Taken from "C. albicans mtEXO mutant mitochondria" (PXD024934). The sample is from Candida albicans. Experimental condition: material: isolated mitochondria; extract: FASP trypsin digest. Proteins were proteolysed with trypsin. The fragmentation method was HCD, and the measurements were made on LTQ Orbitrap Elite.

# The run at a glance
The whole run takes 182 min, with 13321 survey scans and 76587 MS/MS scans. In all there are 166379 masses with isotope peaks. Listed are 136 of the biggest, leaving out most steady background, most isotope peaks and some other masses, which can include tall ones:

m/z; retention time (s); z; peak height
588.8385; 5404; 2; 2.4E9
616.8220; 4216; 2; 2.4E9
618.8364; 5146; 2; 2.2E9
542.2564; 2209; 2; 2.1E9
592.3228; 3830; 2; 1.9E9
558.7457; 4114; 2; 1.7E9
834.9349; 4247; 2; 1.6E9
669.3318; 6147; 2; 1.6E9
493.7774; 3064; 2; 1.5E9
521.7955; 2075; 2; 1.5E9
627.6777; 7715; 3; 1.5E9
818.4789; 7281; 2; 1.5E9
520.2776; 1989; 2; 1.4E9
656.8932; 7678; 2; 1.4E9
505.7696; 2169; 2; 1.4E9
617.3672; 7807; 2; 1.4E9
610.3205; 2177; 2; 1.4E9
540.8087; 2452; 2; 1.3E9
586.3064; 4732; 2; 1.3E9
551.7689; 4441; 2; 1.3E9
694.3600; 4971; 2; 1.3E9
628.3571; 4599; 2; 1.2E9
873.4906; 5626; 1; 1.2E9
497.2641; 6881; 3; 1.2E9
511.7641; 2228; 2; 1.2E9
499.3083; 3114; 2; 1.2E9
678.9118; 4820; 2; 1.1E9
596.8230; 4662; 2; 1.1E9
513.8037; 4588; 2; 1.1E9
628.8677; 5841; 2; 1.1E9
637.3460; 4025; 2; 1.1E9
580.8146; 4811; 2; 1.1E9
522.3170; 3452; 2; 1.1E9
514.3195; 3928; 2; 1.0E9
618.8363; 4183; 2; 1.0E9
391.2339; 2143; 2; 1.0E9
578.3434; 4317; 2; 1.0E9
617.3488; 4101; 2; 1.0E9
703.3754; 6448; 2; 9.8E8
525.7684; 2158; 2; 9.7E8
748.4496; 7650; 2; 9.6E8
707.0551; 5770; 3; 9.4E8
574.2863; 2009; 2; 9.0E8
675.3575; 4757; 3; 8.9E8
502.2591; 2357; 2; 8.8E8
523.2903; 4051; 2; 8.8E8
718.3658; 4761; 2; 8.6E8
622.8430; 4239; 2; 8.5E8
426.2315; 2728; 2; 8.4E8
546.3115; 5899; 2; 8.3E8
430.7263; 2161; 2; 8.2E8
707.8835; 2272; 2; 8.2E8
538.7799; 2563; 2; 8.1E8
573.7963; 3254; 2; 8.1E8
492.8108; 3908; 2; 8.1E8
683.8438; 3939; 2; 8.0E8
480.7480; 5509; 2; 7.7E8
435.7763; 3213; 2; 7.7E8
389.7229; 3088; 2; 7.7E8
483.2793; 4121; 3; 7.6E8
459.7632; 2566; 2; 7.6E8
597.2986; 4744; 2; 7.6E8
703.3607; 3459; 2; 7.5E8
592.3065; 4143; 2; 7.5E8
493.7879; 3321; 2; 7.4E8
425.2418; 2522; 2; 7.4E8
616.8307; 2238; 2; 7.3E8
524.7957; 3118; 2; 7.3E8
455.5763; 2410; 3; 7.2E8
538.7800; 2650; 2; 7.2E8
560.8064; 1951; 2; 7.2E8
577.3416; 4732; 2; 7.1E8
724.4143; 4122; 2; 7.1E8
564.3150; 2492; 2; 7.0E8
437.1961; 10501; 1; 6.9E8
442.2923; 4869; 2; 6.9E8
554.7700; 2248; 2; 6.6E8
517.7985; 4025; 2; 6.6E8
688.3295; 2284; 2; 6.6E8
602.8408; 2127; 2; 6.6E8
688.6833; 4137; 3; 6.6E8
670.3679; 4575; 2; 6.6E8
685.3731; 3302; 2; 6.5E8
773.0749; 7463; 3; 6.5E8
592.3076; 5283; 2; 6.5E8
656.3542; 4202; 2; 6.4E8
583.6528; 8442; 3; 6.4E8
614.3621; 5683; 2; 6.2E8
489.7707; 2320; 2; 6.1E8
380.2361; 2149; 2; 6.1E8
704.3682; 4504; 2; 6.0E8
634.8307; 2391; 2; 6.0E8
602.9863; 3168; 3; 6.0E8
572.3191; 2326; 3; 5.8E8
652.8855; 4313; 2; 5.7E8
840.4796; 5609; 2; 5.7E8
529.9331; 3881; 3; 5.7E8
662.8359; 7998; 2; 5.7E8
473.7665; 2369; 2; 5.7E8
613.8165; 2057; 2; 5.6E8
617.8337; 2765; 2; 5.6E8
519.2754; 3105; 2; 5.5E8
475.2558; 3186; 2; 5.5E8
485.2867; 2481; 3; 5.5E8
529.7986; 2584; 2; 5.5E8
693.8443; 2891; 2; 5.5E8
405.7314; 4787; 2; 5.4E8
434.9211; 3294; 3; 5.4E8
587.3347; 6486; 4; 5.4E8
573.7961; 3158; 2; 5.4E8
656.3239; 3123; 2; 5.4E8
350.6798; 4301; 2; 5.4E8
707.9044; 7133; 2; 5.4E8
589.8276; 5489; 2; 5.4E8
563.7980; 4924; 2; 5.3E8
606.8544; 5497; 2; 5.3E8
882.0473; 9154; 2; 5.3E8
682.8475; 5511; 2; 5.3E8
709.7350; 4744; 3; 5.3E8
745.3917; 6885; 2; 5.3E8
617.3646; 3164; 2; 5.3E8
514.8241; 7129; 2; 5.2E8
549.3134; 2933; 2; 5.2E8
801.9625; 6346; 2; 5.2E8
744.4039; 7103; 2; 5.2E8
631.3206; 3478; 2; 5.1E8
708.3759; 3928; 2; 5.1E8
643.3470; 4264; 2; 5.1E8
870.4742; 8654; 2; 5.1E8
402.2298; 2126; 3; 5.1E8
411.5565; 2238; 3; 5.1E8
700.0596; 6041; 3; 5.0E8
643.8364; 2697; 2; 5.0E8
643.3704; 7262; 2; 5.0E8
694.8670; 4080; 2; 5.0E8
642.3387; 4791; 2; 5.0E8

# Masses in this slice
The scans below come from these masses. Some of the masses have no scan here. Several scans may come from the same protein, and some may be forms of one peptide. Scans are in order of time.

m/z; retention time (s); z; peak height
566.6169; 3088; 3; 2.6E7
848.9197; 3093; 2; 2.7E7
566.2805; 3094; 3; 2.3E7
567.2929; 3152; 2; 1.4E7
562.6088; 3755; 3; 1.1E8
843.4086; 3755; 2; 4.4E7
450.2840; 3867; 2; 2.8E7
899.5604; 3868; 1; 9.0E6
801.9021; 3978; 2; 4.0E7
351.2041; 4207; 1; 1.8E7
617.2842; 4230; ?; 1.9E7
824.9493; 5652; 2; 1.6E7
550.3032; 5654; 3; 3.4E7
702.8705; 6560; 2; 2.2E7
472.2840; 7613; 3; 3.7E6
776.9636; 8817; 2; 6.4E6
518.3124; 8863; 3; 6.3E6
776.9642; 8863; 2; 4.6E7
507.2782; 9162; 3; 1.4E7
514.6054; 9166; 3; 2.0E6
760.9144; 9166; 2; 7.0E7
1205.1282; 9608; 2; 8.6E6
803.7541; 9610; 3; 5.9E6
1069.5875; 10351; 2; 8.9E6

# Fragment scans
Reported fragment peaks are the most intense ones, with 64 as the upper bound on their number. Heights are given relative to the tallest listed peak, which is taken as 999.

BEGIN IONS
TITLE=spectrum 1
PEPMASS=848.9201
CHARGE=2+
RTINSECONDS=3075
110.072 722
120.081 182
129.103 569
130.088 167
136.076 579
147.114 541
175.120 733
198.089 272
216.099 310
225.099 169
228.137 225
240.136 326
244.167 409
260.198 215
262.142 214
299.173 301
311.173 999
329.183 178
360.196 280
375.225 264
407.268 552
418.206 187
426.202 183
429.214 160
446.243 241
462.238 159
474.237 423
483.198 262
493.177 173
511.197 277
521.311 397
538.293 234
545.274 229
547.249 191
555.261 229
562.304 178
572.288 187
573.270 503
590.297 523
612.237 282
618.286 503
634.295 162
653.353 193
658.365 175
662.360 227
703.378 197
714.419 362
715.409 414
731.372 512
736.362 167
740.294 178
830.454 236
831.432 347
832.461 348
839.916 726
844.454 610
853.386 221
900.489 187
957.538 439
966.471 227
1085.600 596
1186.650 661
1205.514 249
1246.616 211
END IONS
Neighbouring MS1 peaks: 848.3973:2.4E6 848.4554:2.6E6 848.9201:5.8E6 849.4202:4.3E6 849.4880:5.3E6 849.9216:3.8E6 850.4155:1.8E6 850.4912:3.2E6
Candidates, best first:
  GGDGSHTQLLLAENER (near certain, 99%)
What each peak is:
175.120 y1
418.206 y3
547.249 y4
618.286 y5
731.372 y6
844.454 y7
957.538 y8
1085.600 y9
1186.650 y10
662.360 y11^2+
511.197 b6
612.237 b7
740.294 b8
853.386 b9
966.471 b10
653.353 y11-H2O^2+
493.177 b6-H2O
483.198 a6
839.916 prec-H2O^2+
110.072 imm. H

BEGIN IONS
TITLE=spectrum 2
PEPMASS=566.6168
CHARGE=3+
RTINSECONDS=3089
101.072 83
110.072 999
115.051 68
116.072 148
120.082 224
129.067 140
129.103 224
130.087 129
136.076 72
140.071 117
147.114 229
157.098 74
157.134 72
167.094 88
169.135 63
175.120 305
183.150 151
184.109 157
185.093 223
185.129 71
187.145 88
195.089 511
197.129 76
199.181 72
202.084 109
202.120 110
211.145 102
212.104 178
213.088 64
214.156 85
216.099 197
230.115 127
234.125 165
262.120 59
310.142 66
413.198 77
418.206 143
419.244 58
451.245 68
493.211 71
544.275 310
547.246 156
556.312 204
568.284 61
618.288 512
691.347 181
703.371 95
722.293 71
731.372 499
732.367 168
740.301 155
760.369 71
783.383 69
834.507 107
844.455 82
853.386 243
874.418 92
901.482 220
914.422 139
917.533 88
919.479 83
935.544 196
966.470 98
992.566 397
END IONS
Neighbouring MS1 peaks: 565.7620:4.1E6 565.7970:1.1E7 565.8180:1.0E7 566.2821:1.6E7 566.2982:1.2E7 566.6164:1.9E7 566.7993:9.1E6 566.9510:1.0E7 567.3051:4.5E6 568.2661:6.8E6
Candidates, best first:
  GGDGSHTQLLLAENER selected as M+1 (near certain, 99%)
What each peak is:
175.120 y1
418.206 y3
547.246 y4
618.288 y5
731.372 y6
844.455 y7
115.051 b2
740.301 b8
853.386 b9
966.470 b10
783.383 y14-NH3^2+
722.293 b8-H2O
202.084 a3
101.072 imm. Q
110.072 imm. H

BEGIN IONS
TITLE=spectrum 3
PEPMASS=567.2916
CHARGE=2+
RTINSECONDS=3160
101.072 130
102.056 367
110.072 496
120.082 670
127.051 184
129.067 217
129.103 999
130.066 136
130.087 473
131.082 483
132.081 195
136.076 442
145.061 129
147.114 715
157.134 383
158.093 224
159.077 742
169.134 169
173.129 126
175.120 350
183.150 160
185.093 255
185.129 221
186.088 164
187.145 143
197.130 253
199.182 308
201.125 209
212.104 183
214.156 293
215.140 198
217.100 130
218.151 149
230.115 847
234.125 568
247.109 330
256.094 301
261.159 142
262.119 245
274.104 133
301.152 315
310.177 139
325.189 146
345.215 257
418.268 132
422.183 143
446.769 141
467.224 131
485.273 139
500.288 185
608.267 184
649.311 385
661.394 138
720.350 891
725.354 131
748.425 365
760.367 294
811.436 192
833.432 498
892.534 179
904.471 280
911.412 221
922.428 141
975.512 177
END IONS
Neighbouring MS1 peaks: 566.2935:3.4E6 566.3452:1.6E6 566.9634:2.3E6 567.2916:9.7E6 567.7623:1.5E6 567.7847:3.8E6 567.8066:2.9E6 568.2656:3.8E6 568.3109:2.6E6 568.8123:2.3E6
Candidates, best first:
  SAAALANLC[Carbamidomethyl]SR (near certain, 99%)
What each peak is:
175.120 y1
422.183 y3
649.311 y5
720.350 y6
833.432 y7
904.471 y8
975.512 y9
159.077 b2
230.115 b3
301.152 b4
485.273 b6
158.093 y1-NH3
212.104 b3-H2O
131.082 a2

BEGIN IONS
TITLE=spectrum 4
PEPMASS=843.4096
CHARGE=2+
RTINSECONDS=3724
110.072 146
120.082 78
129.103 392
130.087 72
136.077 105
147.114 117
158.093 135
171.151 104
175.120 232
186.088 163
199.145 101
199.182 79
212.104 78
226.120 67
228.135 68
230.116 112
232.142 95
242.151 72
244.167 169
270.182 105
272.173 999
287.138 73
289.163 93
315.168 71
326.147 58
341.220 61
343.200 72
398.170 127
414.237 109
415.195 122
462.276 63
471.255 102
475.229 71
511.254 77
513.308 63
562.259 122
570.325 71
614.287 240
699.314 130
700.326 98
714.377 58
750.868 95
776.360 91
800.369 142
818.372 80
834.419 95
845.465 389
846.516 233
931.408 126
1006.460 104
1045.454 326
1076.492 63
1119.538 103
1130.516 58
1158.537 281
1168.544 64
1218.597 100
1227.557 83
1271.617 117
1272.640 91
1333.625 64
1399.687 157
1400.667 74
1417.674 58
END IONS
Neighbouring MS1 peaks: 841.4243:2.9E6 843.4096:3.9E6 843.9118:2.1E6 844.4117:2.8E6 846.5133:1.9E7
Candidates, best first:
  NATGALLNMTHSGENR (near certain, 99%)
What each peak is:
175.120 y1
289.163 y2
475.229 y4
562.259 y5
699.314 y6
800.369 y7
931.408 y8
1045.454 y9
1158.537 y10
1271.617 y11
1399.687 y13
750.868 y14^2+
186.088 b2
287.138 b3
415.195 b5
326.147 b4-H2O
398.170 b5-NH3
511.254 b6-NH3
158.093 a2
212.104 internal ATG-H2O
230.116 internal ATG
242.151 internal GAL
341.220 internal LLN
343.200 internal TGAL
110.072 imm. H

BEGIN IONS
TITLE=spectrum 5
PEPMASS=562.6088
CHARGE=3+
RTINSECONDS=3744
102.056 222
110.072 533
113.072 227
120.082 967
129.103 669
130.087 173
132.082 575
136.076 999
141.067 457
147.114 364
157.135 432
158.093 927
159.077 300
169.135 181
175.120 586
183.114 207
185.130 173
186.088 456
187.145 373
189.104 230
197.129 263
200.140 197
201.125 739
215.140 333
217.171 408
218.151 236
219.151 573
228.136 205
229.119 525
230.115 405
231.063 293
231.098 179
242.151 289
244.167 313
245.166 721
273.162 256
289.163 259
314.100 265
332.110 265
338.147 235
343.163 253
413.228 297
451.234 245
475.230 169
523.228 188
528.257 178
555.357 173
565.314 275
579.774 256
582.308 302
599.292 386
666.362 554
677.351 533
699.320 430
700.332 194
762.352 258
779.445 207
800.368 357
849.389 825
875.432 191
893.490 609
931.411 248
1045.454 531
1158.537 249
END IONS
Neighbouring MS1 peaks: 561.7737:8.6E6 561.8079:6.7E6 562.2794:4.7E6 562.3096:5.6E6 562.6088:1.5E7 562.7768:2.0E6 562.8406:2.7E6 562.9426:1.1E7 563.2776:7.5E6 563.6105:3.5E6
The same neutral mass as scan 4, at another charge and at about the same time. Recurring here: that scan's y1, y2, y4, y6, y7, y8, y9 and y10.
Candidates, best first:
  NATGALLNMTHSGENR (near certain, 99%)
What each peak is:
175.120 y1
289.163 y2
475.230 y4
699.320 y6
800.368 y7
931.411 y8
1045.454 y9
523.228 y9^2+
1158.537 y10
579.774 y10^2+
186.088 b2
158.093 a2
230.115 internal ATG
242.151 internal GAL
102.056 imm. E
110.072 imm. H
Probable second peptide in the scan: VENLTINYR (2+, m/z 561.31): b2 229.119, b3 343.163, y4 565.314, y5 666.362, y6 779.445, y7 893.490

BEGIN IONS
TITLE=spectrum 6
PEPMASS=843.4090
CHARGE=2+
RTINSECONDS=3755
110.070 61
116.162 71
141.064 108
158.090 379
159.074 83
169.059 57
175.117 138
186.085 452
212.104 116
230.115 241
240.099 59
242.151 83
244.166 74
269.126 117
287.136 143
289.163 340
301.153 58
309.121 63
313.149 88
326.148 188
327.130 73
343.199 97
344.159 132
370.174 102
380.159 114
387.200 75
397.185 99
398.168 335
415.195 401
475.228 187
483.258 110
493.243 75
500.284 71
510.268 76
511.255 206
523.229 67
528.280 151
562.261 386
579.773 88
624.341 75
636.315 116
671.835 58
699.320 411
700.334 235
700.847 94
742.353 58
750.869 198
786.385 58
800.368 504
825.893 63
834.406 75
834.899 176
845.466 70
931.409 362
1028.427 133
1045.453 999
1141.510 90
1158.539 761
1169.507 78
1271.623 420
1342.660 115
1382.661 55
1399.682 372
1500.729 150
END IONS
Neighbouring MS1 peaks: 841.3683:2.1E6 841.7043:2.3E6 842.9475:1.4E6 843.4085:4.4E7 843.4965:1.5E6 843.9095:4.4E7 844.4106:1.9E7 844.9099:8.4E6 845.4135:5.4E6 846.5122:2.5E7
Same neutral mass as scan 5, at another charge and at about the same time. The peaks in common include scan 5's y4, y6, y7, y8, y9, y9^2+, y10 and y10^2+.
Candidates, best first:
  NATGALLNMTHSGENR (near certain, 99%)
What each peak is:
289.163 y2
475.228 y4
562.261 y5
699.320 y6
800.368 y7
931.409 y8
1045.453 y9
523.229 y9^2+
1158.539 y10
579.773 y10^2+
1271.623 y11
636.315 y11^2+
1342.660 y12
671.835 y12^2+
1399.682 y13
1500.729 y14
750.869 y14^2+
786.385 y15^2+
287.136 b3
344.159 b4
415.195 b5
528.280 b6
1028.427 y9-NH3
1141.510 y10-NH3
1382.661 y13-NH3
742.353 y14-NH3^2+
269.126 b3-H2O
326.148 b4-H2O
327.130 b4-NH3
397.185 b5-H2O
398.168 b5-NH3
510.268 b6-H2O
511.255 b6-NH3
624.341 b7-NH3
387.200 a5
500.284 a6
834.406 prec-H2O^2+
834.899 prec-NH3^2+
212.104 internal ATG-H2O
230.115 internal ATG
242.151 internal GAL
301.153 internal ATGA
343.199 internal TGAL
110.070 imm. H

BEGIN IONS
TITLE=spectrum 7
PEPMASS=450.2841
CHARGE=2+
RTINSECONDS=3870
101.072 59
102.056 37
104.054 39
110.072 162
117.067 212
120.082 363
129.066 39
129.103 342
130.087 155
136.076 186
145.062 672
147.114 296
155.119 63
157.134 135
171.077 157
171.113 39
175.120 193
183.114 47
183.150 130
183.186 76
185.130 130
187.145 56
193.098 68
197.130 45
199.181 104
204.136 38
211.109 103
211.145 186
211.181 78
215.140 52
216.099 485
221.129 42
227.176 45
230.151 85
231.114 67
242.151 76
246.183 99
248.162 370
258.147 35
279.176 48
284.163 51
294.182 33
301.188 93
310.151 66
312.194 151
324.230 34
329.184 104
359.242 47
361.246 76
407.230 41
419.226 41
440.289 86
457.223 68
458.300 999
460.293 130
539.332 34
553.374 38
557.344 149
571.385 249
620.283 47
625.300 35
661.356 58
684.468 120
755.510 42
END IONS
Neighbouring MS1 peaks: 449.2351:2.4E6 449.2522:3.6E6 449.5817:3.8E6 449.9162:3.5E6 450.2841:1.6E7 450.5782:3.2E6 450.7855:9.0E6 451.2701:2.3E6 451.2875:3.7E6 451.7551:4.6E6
Candidates, best first:
  SGALIPLTK (near certain, 99%)
What each peak is:
147.114 y1
248.162 y2
361.246 y3
458.300 y4
571.385 y5
684.468 y6
755.510 y7
145.062 b2
216.099 b3
329.184 b4
129.103 y1-H2O
130.087 y1-NH3
230.151 y2-H2O
440.289 y4-H2O
553.374 y5-H2O
117.067 a2
301.188 a4
101.072 internal GA-CO
129.066 internal GA
157.134 internal AL-CO
183.150 internal IP-CO
185.130 internal AL
187.145 internal LT-CO
197.130 internal LT-H2O
199.181 internal LI-CO
211.145 internal IP
215.140 internal LT
227.176 internal LI
242.151 internal GAL
294.182 internal PLT-H2O
312.194 internal PLT
324.230 internal LIP

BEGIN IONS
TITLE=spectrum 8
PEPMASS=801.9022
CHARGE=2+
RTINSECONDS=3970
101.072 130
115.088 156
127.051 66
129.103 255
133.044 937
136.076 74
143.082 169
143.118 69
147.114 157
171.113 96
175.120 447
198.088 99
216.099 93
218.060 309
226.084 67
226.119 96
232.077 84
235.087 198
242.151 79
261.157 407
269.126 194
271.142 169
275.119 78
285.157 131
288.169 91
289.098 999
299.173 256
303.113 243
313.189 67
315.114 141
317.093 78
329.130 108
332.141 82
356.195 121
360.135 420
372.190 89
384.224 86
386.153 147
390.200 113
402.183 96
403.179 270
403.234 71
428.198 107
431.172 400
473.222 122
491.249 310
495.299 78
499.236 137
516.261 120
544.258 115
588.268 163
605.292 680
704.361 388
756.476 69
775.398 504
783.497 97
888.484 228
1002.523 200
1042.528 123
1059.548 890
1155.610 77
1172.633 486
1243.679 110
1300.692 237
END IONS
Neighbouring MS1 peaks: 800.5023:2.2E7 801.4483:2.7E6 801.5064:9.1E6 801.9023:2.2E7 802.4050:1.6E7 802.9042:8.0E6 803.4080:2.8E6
Candidates, best first:
  AAC[Carbamidomethyl]GALGNLAVNTENK (near certain, 99%)
What each peak is:
147.114 y1
261.157 y2
390.200 y3
491.249 y4
605.292 y5
704.361 y6
775.398 y7
888.484 y8
1002.523 y9
1059.548 y10
1172.633 y11
1243.679 y12
1300.692 y13
143.082 b2
303.113 b3
360.135 b4
431.172 b5
544.258 b6
129.103 y1-H2O
372.190 y3-H2O
588.268 y5-NH3
1042.528 y10-NH3
1155.610 y11-NH3
115.088 a2
275.119 a3
332.141 a4
403.179 a5
516.261 a6
143.118 internal LG-CO
171.113 internal LG
198.088 internal NT-H2O
216.099 internal NT
218.060 internal C[Carbamidomethyl]G
232.077 internal AC[Carbamidomethyl]
242.151 internal GAL
285.157 internal LGN
289.098 internal AC[Carbamidomethyl]G
299.173 internal NLA
356.195 internal ALGN
402.183 internal C[Carbamidomethyl]GAL
133.044 imm. C(cam)

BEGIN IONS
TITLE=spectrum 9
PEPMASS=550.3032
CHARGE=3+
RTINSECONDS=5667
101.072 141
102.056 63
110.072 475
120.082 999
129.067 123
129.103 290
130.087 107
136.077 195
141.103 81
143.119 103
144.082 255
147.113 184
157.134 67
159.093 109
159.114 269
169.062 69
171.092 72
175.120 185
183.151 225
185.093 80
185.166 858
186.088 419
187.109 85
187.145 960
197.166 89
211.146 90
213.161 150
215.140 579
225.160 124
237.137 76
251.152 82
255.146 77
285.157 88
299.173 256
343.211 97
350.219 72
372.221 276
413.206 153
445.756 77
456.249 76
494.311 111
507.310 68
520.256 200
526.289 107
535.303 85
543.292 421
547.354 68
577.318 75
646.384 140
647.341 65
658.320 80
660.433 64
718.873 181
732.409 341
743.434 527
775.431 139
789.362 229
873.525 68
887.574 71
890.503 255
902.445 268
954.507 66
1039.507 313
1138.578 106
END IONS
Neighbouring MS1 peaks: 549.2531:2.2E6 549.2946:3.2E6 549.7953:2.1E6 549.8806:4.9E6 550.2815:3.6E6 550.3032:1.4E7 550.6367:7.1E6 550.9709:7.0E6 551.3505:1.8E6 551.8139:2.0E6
Candidates, best first:
  LVGQLVHLMDSPSPR (near certain, 99%)
What each peak is:
175.120 y1
543.292 y5
658.320 y6
789.362 y7
902.445 y8
1039.507 y9
520.256 y9^2+
1138.578 y10
718.873 y13^2+
213.161 b2
255.146 y2-NH3
185.166 a2
285.157 internal VGQ
299.173 internal GQL
350.219 internal LVH
101.072 imm. Q
110.072 imm. H

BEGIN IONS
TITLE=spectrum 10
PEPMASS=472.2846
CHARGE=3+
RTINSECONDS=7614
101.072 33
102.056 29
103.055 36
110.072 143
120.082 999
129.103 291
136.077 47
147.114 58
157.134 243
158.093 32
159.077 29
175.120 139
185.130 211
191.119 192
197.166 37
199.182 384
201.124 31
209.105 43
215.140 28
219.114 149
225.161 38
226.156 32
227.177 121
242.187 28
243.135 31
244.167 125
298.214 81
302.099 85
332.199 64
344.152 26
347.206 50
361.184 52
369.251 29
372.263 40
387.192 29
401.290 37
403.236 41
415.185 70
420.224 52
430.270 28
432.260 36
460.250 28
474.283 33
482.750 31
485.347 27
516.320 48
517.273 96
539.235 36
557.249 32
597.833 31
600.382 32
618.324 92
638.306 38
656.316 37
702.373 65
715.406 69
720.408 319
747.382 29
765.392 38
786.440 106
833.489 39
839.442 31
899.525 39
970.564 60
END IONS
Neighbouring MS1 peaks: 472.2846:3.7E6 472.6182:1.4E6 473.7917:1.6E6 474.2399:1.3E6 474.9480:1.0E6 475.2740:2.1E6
Candidates, best first:
  FAILALADDLKPK (near certain, 99%)
What each peak is:
147.114 y1
244.167 y2
372.263 y3
485.347 y4
715.406 y6
786.440 y7
899.525 y8
970.564 y9
219.114 b2
332.199 b3
516.320 b5
129.103 y1-H2O
226.156 y2-H2O
191.119 a2
298.214 internal AIL
302.099 internal ADD
369.251 internal AILA
415.185 internal LADD
120.082 imm. F

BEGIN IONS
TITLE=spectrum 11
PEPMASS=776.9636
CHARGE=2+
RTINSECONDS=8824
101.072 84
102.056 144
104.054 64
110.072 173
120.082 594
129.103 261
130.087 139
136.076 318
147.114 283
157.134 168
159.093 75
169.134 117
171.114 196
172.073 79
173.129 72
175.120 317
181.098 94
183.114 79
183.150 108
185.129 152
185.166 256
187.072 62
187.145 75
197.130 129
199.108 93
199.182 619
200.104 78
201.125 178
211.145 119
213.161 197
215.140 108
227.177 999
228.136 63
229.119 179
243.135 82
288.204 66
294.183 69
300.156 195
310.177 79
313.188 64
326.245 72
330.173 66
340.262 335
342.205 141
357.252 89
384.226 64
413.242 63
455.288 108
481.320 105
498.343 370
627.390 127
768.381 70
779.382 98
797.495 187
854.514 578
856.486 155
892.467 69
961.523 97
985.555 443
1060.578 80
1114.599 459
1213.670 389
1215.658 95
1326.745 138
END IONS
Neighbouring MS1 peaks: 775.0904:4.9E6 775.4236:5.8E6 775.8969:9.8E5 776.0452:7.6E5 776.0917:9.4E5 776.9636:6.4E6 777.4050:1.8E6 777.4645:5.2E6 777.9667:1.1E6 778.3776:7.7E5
Candidates, best first:
  ILIVEMGGLEPLIR (near certain, 99%)
What each peak is:
175.120 y1
288.204 y2
498.343 y4
627.390 y5
797.495 y7
854.514 y8
985.555 y9
1114.599 y10
1213.670 y11
1326.745 y12
227.177 b2
340.262 b3
481.320 y4-NH3
199.182 a2
171.114 internal GL
183.150 internal PL-CO
185.166 internal IV-CO
201.125 internal VE-CO
211.145 internal PL
213.161 internal IV
215.140 internal LE-CO
228.136 internal GGL
229.119 internal VE
243.135 internal LE
300.156 internal GLE
326.245 internal LIV
342.205 internal IVE
455.288 internal LIVE
102.056 imm. E
104.054 imm. M

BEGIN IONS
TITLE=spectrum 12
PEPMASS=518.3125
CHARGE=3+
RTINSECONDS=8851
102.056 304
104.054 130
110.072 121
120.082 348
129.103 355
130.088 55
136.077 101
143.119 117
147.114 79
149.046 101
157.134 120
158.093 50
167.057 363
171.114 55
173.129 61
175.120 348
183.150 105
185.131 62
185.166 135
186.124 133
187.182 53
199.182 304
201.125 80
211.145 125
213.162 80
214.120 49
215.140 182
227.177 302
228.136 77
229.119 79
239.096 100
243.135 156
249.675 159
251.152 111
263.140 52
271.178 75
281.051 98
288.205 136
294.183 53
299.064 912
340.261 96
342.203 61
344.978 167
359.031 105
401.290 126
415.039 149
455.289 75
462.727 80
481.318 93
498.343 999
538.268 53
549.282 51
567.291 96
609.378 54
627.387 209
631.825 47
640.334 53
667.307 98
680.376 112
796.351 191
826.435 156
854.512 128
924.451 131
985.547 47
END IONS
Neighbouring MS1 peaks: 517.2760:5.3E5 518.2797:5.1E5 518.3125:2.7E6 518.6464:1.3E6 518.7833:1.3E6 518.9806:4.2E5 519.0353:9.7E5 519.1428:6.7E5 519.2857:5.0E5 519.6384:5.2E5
The same neutral mass as scan 11, at another charge and at about the same time. Shared peaks include scan 11's b2, b3, y1, y2, y4, y5 and y8.
Candidates, best first:
  ILIVEMGGLEPLIR (near certain, 99%)
What each peak is:
175.120 y1
288.205 y2
401.290 y3
498.343 y4
249.675 y4^2+
627.387 y5
854.512 y8
227.177 b2
340.261 b3
158.093 y1-NH3
271.178 y2-NH3
481.318 y4-NH3
609.378 y5-H2O
199.182 a2
228.136 internal GGL
342.203 internal IVE
455.289 internal LIVE
102.056 imm. E
104.054 imm. M

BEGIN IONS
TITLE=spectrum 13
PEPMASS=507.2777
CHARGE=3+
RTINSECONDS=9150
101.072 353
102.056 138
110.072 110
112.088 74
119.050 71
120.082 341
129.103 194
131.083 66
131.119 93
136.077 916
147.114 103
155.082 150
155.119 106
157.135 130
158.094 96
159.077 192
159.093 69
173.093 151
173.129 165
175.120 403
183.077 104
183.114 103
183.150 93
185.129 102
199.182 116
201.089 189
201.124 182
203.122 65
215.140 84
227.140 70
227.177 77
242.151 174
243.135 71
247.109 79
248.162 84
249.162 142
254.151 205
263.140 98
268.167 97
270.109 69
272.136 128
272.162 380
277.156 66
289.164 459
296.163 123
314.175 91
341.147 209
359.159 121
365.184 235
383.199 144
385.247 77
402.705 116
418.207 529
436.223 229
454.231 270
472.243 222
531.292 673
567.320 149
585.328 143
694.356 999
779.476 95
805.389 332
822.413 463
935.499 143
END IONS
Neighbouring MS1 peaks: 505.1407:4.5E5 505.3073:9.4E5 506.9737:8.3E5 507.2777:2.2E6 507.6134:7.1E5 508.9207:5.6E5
Candidates, best first:
  EAISALLQYLENR (near certain, 99%)
What each peak is:
175.120 y1
289.164 y2
418.207 y3
531.292 y4
694.356 y5
822.413 y6
935.499 y7
201.089 b2
314.175 b3
472.243 b5
585.328 b6
158.094 y1-NH3
272.136 y2-NH3
805.389 y6-NH3
402.705 y6-H2O^2+
183.077 b2-H2O
296.163 b3-H2O
383.199 b4-H2O
454.231 b5-H2O
567.320 b6-H2O
102.056 a1
173.093 a2
131.083 internal SA-CO
157.135 internal AI-CO
159.077 internal SA
173.129 internal IS-CO
183.114 internal IS-H2O
185.129 internal AI
199.182 internal LL-CO
201.124 internal IS
215.140 internal LE-CO
227.177 internal LL
242.151 internal LQ
243.135 internal LE
249.162 internal YL-CO
254.151 internal AIS-H2O
272.162 internal AIS
277.156 internal YL
385.247 internal ISAL
101.072 imm. Q
112.088 imm. R-NH3
136.077 imm. Y

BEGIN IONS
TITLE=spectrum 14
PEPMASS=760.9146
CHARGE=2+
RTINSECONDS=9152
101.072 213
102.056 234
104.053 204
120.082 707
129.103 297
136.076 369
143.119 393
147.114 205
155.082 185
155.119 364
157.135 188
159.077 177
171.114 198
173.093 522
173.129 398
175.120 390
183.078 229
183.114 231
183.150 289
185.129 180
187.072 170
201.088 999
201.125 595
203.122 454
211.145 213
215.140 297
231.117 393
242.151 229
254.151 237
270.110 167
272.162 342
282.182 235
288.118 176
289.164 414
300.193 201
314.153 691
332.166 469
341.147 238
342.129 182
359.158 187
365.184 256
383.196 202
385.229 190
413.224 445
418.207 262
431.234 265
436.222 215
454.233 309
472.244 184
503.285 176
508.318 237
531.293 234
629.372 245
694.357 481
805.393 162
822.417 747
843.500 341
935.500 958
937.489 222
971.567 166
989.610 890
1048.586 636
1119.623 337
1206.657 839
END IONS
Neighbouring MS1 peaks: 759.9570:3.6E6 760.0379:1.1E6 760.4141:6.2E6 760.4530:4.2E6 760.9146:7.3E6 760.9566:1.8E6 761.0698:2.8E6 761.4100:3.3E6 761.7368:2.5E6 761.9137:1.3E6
Candidates, best first:
  EAISALLQYLENR selected as M+1 (near certain, 99%)
What each peak is:
175.120 y1
289.164 y2
418.207 y3
531.293 y4
694.357 y5
822.417 y6
935.500 y7
1048.586 y8
1119.623 y9
1206.657 y10
201.088 b2
472.244 b5
805.393 y6-NH3
183.078 b2-H2O
383.196 b4-H2O
454.233 b5-H2O
102.056 a1
173.093 a2
254.151 internal AIS-H2O
272.162 internal AIS
101.072 imm. Q
136.076 imm. Y

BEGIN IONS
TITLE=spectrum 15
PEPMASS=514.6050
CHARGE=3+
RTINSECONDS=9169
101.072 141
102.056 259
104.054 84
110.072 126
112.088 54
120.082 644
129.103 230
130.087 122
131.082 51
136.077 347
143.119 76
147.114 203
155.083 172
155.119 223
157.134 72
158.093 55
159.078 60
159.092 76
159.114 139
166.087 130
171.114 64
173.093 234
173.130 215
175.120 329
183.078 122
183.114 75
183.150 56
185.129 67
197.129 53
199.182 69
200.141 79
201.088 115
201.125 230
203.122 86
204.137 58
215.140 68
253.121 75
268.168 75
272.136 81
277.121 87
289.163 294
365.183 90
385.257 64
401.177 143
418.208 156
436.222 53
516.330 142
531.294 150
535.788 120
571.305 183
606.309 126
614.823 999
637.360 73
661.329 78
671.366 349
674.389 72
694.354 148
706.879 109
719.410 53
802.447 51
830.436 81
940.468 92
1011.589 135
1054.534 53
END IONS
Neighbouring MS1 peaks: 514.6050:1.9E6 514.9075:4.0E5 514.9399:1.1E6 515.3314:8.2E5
Candidates, best first: unidentified

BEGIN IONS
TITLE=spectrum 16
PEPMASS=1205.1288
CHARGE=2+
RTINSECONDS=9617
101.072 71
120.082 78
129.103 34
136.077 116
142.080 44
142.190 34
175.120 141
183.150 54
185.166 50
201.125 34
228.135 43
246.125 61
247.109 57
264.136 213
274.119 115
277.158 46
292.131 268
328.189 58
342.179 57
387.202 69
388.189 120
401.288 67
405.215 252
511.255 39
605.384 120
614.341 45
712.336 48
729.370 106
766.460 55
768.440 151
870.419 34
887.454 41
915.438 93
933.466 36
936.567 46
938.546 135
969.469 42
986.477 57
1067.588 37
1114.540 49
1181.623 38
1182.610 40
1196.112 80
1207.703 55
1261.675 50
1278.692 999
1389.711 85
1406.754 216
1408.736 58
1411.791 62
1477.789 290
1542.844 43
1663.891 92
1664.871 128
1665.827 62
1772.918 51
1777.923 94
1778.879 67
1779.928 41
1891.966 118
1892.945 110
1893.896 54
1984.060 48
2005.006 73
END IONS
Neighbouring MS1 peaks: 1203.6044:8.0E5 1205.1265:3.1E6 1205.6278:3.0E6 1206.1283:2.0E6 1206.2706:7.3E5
Candidates, best first:
  QYILNNWAQPNEGIYGFLIR (near certain, 99%)
What each peak is:
175.120 y1
401.288 y3
605.384 y5
768.440 y6
938.546 y8
1067.588 y9
1181.623 y10
1278.692 y11
1406.754 y12
1477.789 y13
1663.891 y14
1777.923 y15
1891.966 y16
2005.006 y17
292.131 b2
405.215 b3
1261.675 y11-NH3
1389.711 y12-NH3
274.119 b2-H2O
387.202 b3-H2O
388.189 b3-NH3
614.341 b5-H2O
729.370 b6-NH3
915.438 b7-NH3
986.477 b8-NH3
1114.540 b9-NH3
101.072 a1
264.136 a2
1196.112 prec-H2O^2+
228.135 internal LN
277.158 internal YI
342.179 internal LNN
511.255 internal PNEGI
120.082 imm. F
136.077 imm. Y

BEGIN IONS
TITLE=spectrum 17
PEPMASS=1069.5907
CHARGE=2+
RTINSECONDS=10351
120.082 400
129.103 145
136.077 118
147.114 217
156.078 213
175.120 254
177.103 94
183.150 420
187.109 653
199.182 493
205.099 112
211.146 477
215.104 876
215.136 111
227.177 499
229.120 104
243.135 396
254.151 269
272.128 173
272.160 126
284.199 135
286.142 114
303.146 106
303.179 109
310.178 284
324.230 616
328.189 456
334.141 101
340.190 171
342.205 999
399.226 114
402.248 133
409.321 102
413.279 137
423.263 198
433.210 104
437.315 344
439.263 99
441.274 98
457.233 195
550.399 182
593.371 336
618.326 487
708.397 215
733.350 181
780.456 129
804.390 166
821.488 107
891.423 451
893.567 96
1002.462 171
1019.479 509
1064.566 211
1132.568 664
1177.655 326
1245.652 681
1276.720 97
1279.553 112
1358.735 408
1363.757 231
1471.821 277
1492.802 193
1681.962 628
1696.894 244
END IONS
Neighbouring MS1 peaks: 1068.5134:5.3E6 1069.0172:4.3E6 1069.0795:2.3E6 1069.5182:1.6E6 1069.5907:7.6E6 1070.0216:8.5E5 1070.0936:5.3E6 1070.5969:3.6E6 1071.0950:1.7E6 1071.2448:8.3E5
Candidates, best first:
  DVLEPILILLQSADSEVQR (near certain, 99%)
What each peak is:
175.120 y1
303.179 y2
402.248 y3
618.326 y5
733.350 y6
804.390 y7
891.423 y8
1019.479 y9
1132.568 y10
1245.652 y11
1358.735 y12
1471.821 y13
1681.962 y15
215.104 b2
328.189 b3
457.233 b4
780.456 b7
1002.462 y9-NH3
310.178 b3-H2O
187.109 a2
183.150 internal PI-CO
199.182 internal IL-CO
211.146 internal PI
227.177 internal IL
229.120 internal EV
243.135 internal LE
324.230 internal PIL
340.190 internal LEP
342.205 internal VLE
437.315 internal PILI
550.399 internal PILIL

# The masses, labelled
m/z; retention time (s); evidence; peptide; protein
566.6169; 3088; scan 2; GGDGSHTQLLLAENER selected as M+1; VAC8
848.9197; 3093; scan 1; GGDGSHTQLLLAENER; VAC8
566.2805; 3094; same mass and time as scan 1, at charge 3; GGDGSHTQLLLAENER; VAC8
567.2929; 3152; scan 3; SAAALANLC[Carbamidomethyl]SR; VAC8
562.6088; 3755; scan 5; NATGALLNMTHSGENR; VAC8
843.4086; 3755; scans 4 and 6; NATGALLNMTHSGENR; VAC8
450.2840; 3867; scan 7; SGALIPLTK; VAC8
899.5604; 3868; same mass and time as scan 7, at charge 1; SGALIPLTK; VAC8
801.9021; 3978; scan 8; AAC[Carbamidomethyl]GALGNLAVNTENK; VAC8
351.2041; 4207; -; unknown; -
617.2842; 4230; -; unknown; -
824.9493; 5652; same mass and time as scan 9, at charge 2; LVGQLVHLMDSPSPR; VAC8
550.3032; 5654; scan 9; LVGQLVHLMDSPSPR; VAC8
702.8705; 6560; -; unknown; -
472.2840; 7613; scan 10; FAILALADDLKPK; VAC8
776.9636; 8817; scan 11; ILIVEMGGLEPLIR; VAC8
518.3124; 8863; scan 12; ILIVEMGGLEPLIR; VAC8
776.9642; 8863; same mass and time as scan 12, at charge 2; ILIVEMGGLEPLIR; VAC8
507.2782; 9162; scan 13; EAISALLQYLENR; VAC8
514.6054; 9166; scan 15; unknown; -
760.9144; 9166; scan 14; EAISALLQYLENR selected as M+1; VAC8
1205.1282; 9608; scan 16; QYILNNWAQPNEGIYGFLIR; VAC8
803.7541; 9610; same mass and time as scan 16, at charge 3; QYILNNWAQPNEGIYGFLIR; VAC8
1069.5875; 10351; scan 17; DVLEPILILLQSADSEVQR; VAC8

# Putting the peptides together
- Scans 1, 2, 3, 4, 5, 6, 7, 8, 9, 10, 11, 12, 13, 14, 16 and 17: 11 peptides of Vacuolar protein 8 (VAC8, Q59MN0). These scans cover residues 12-40, 87-135, 168-176, 188-203, 254-268, 402-414, 439-449 and 456-475 of its 585 residues.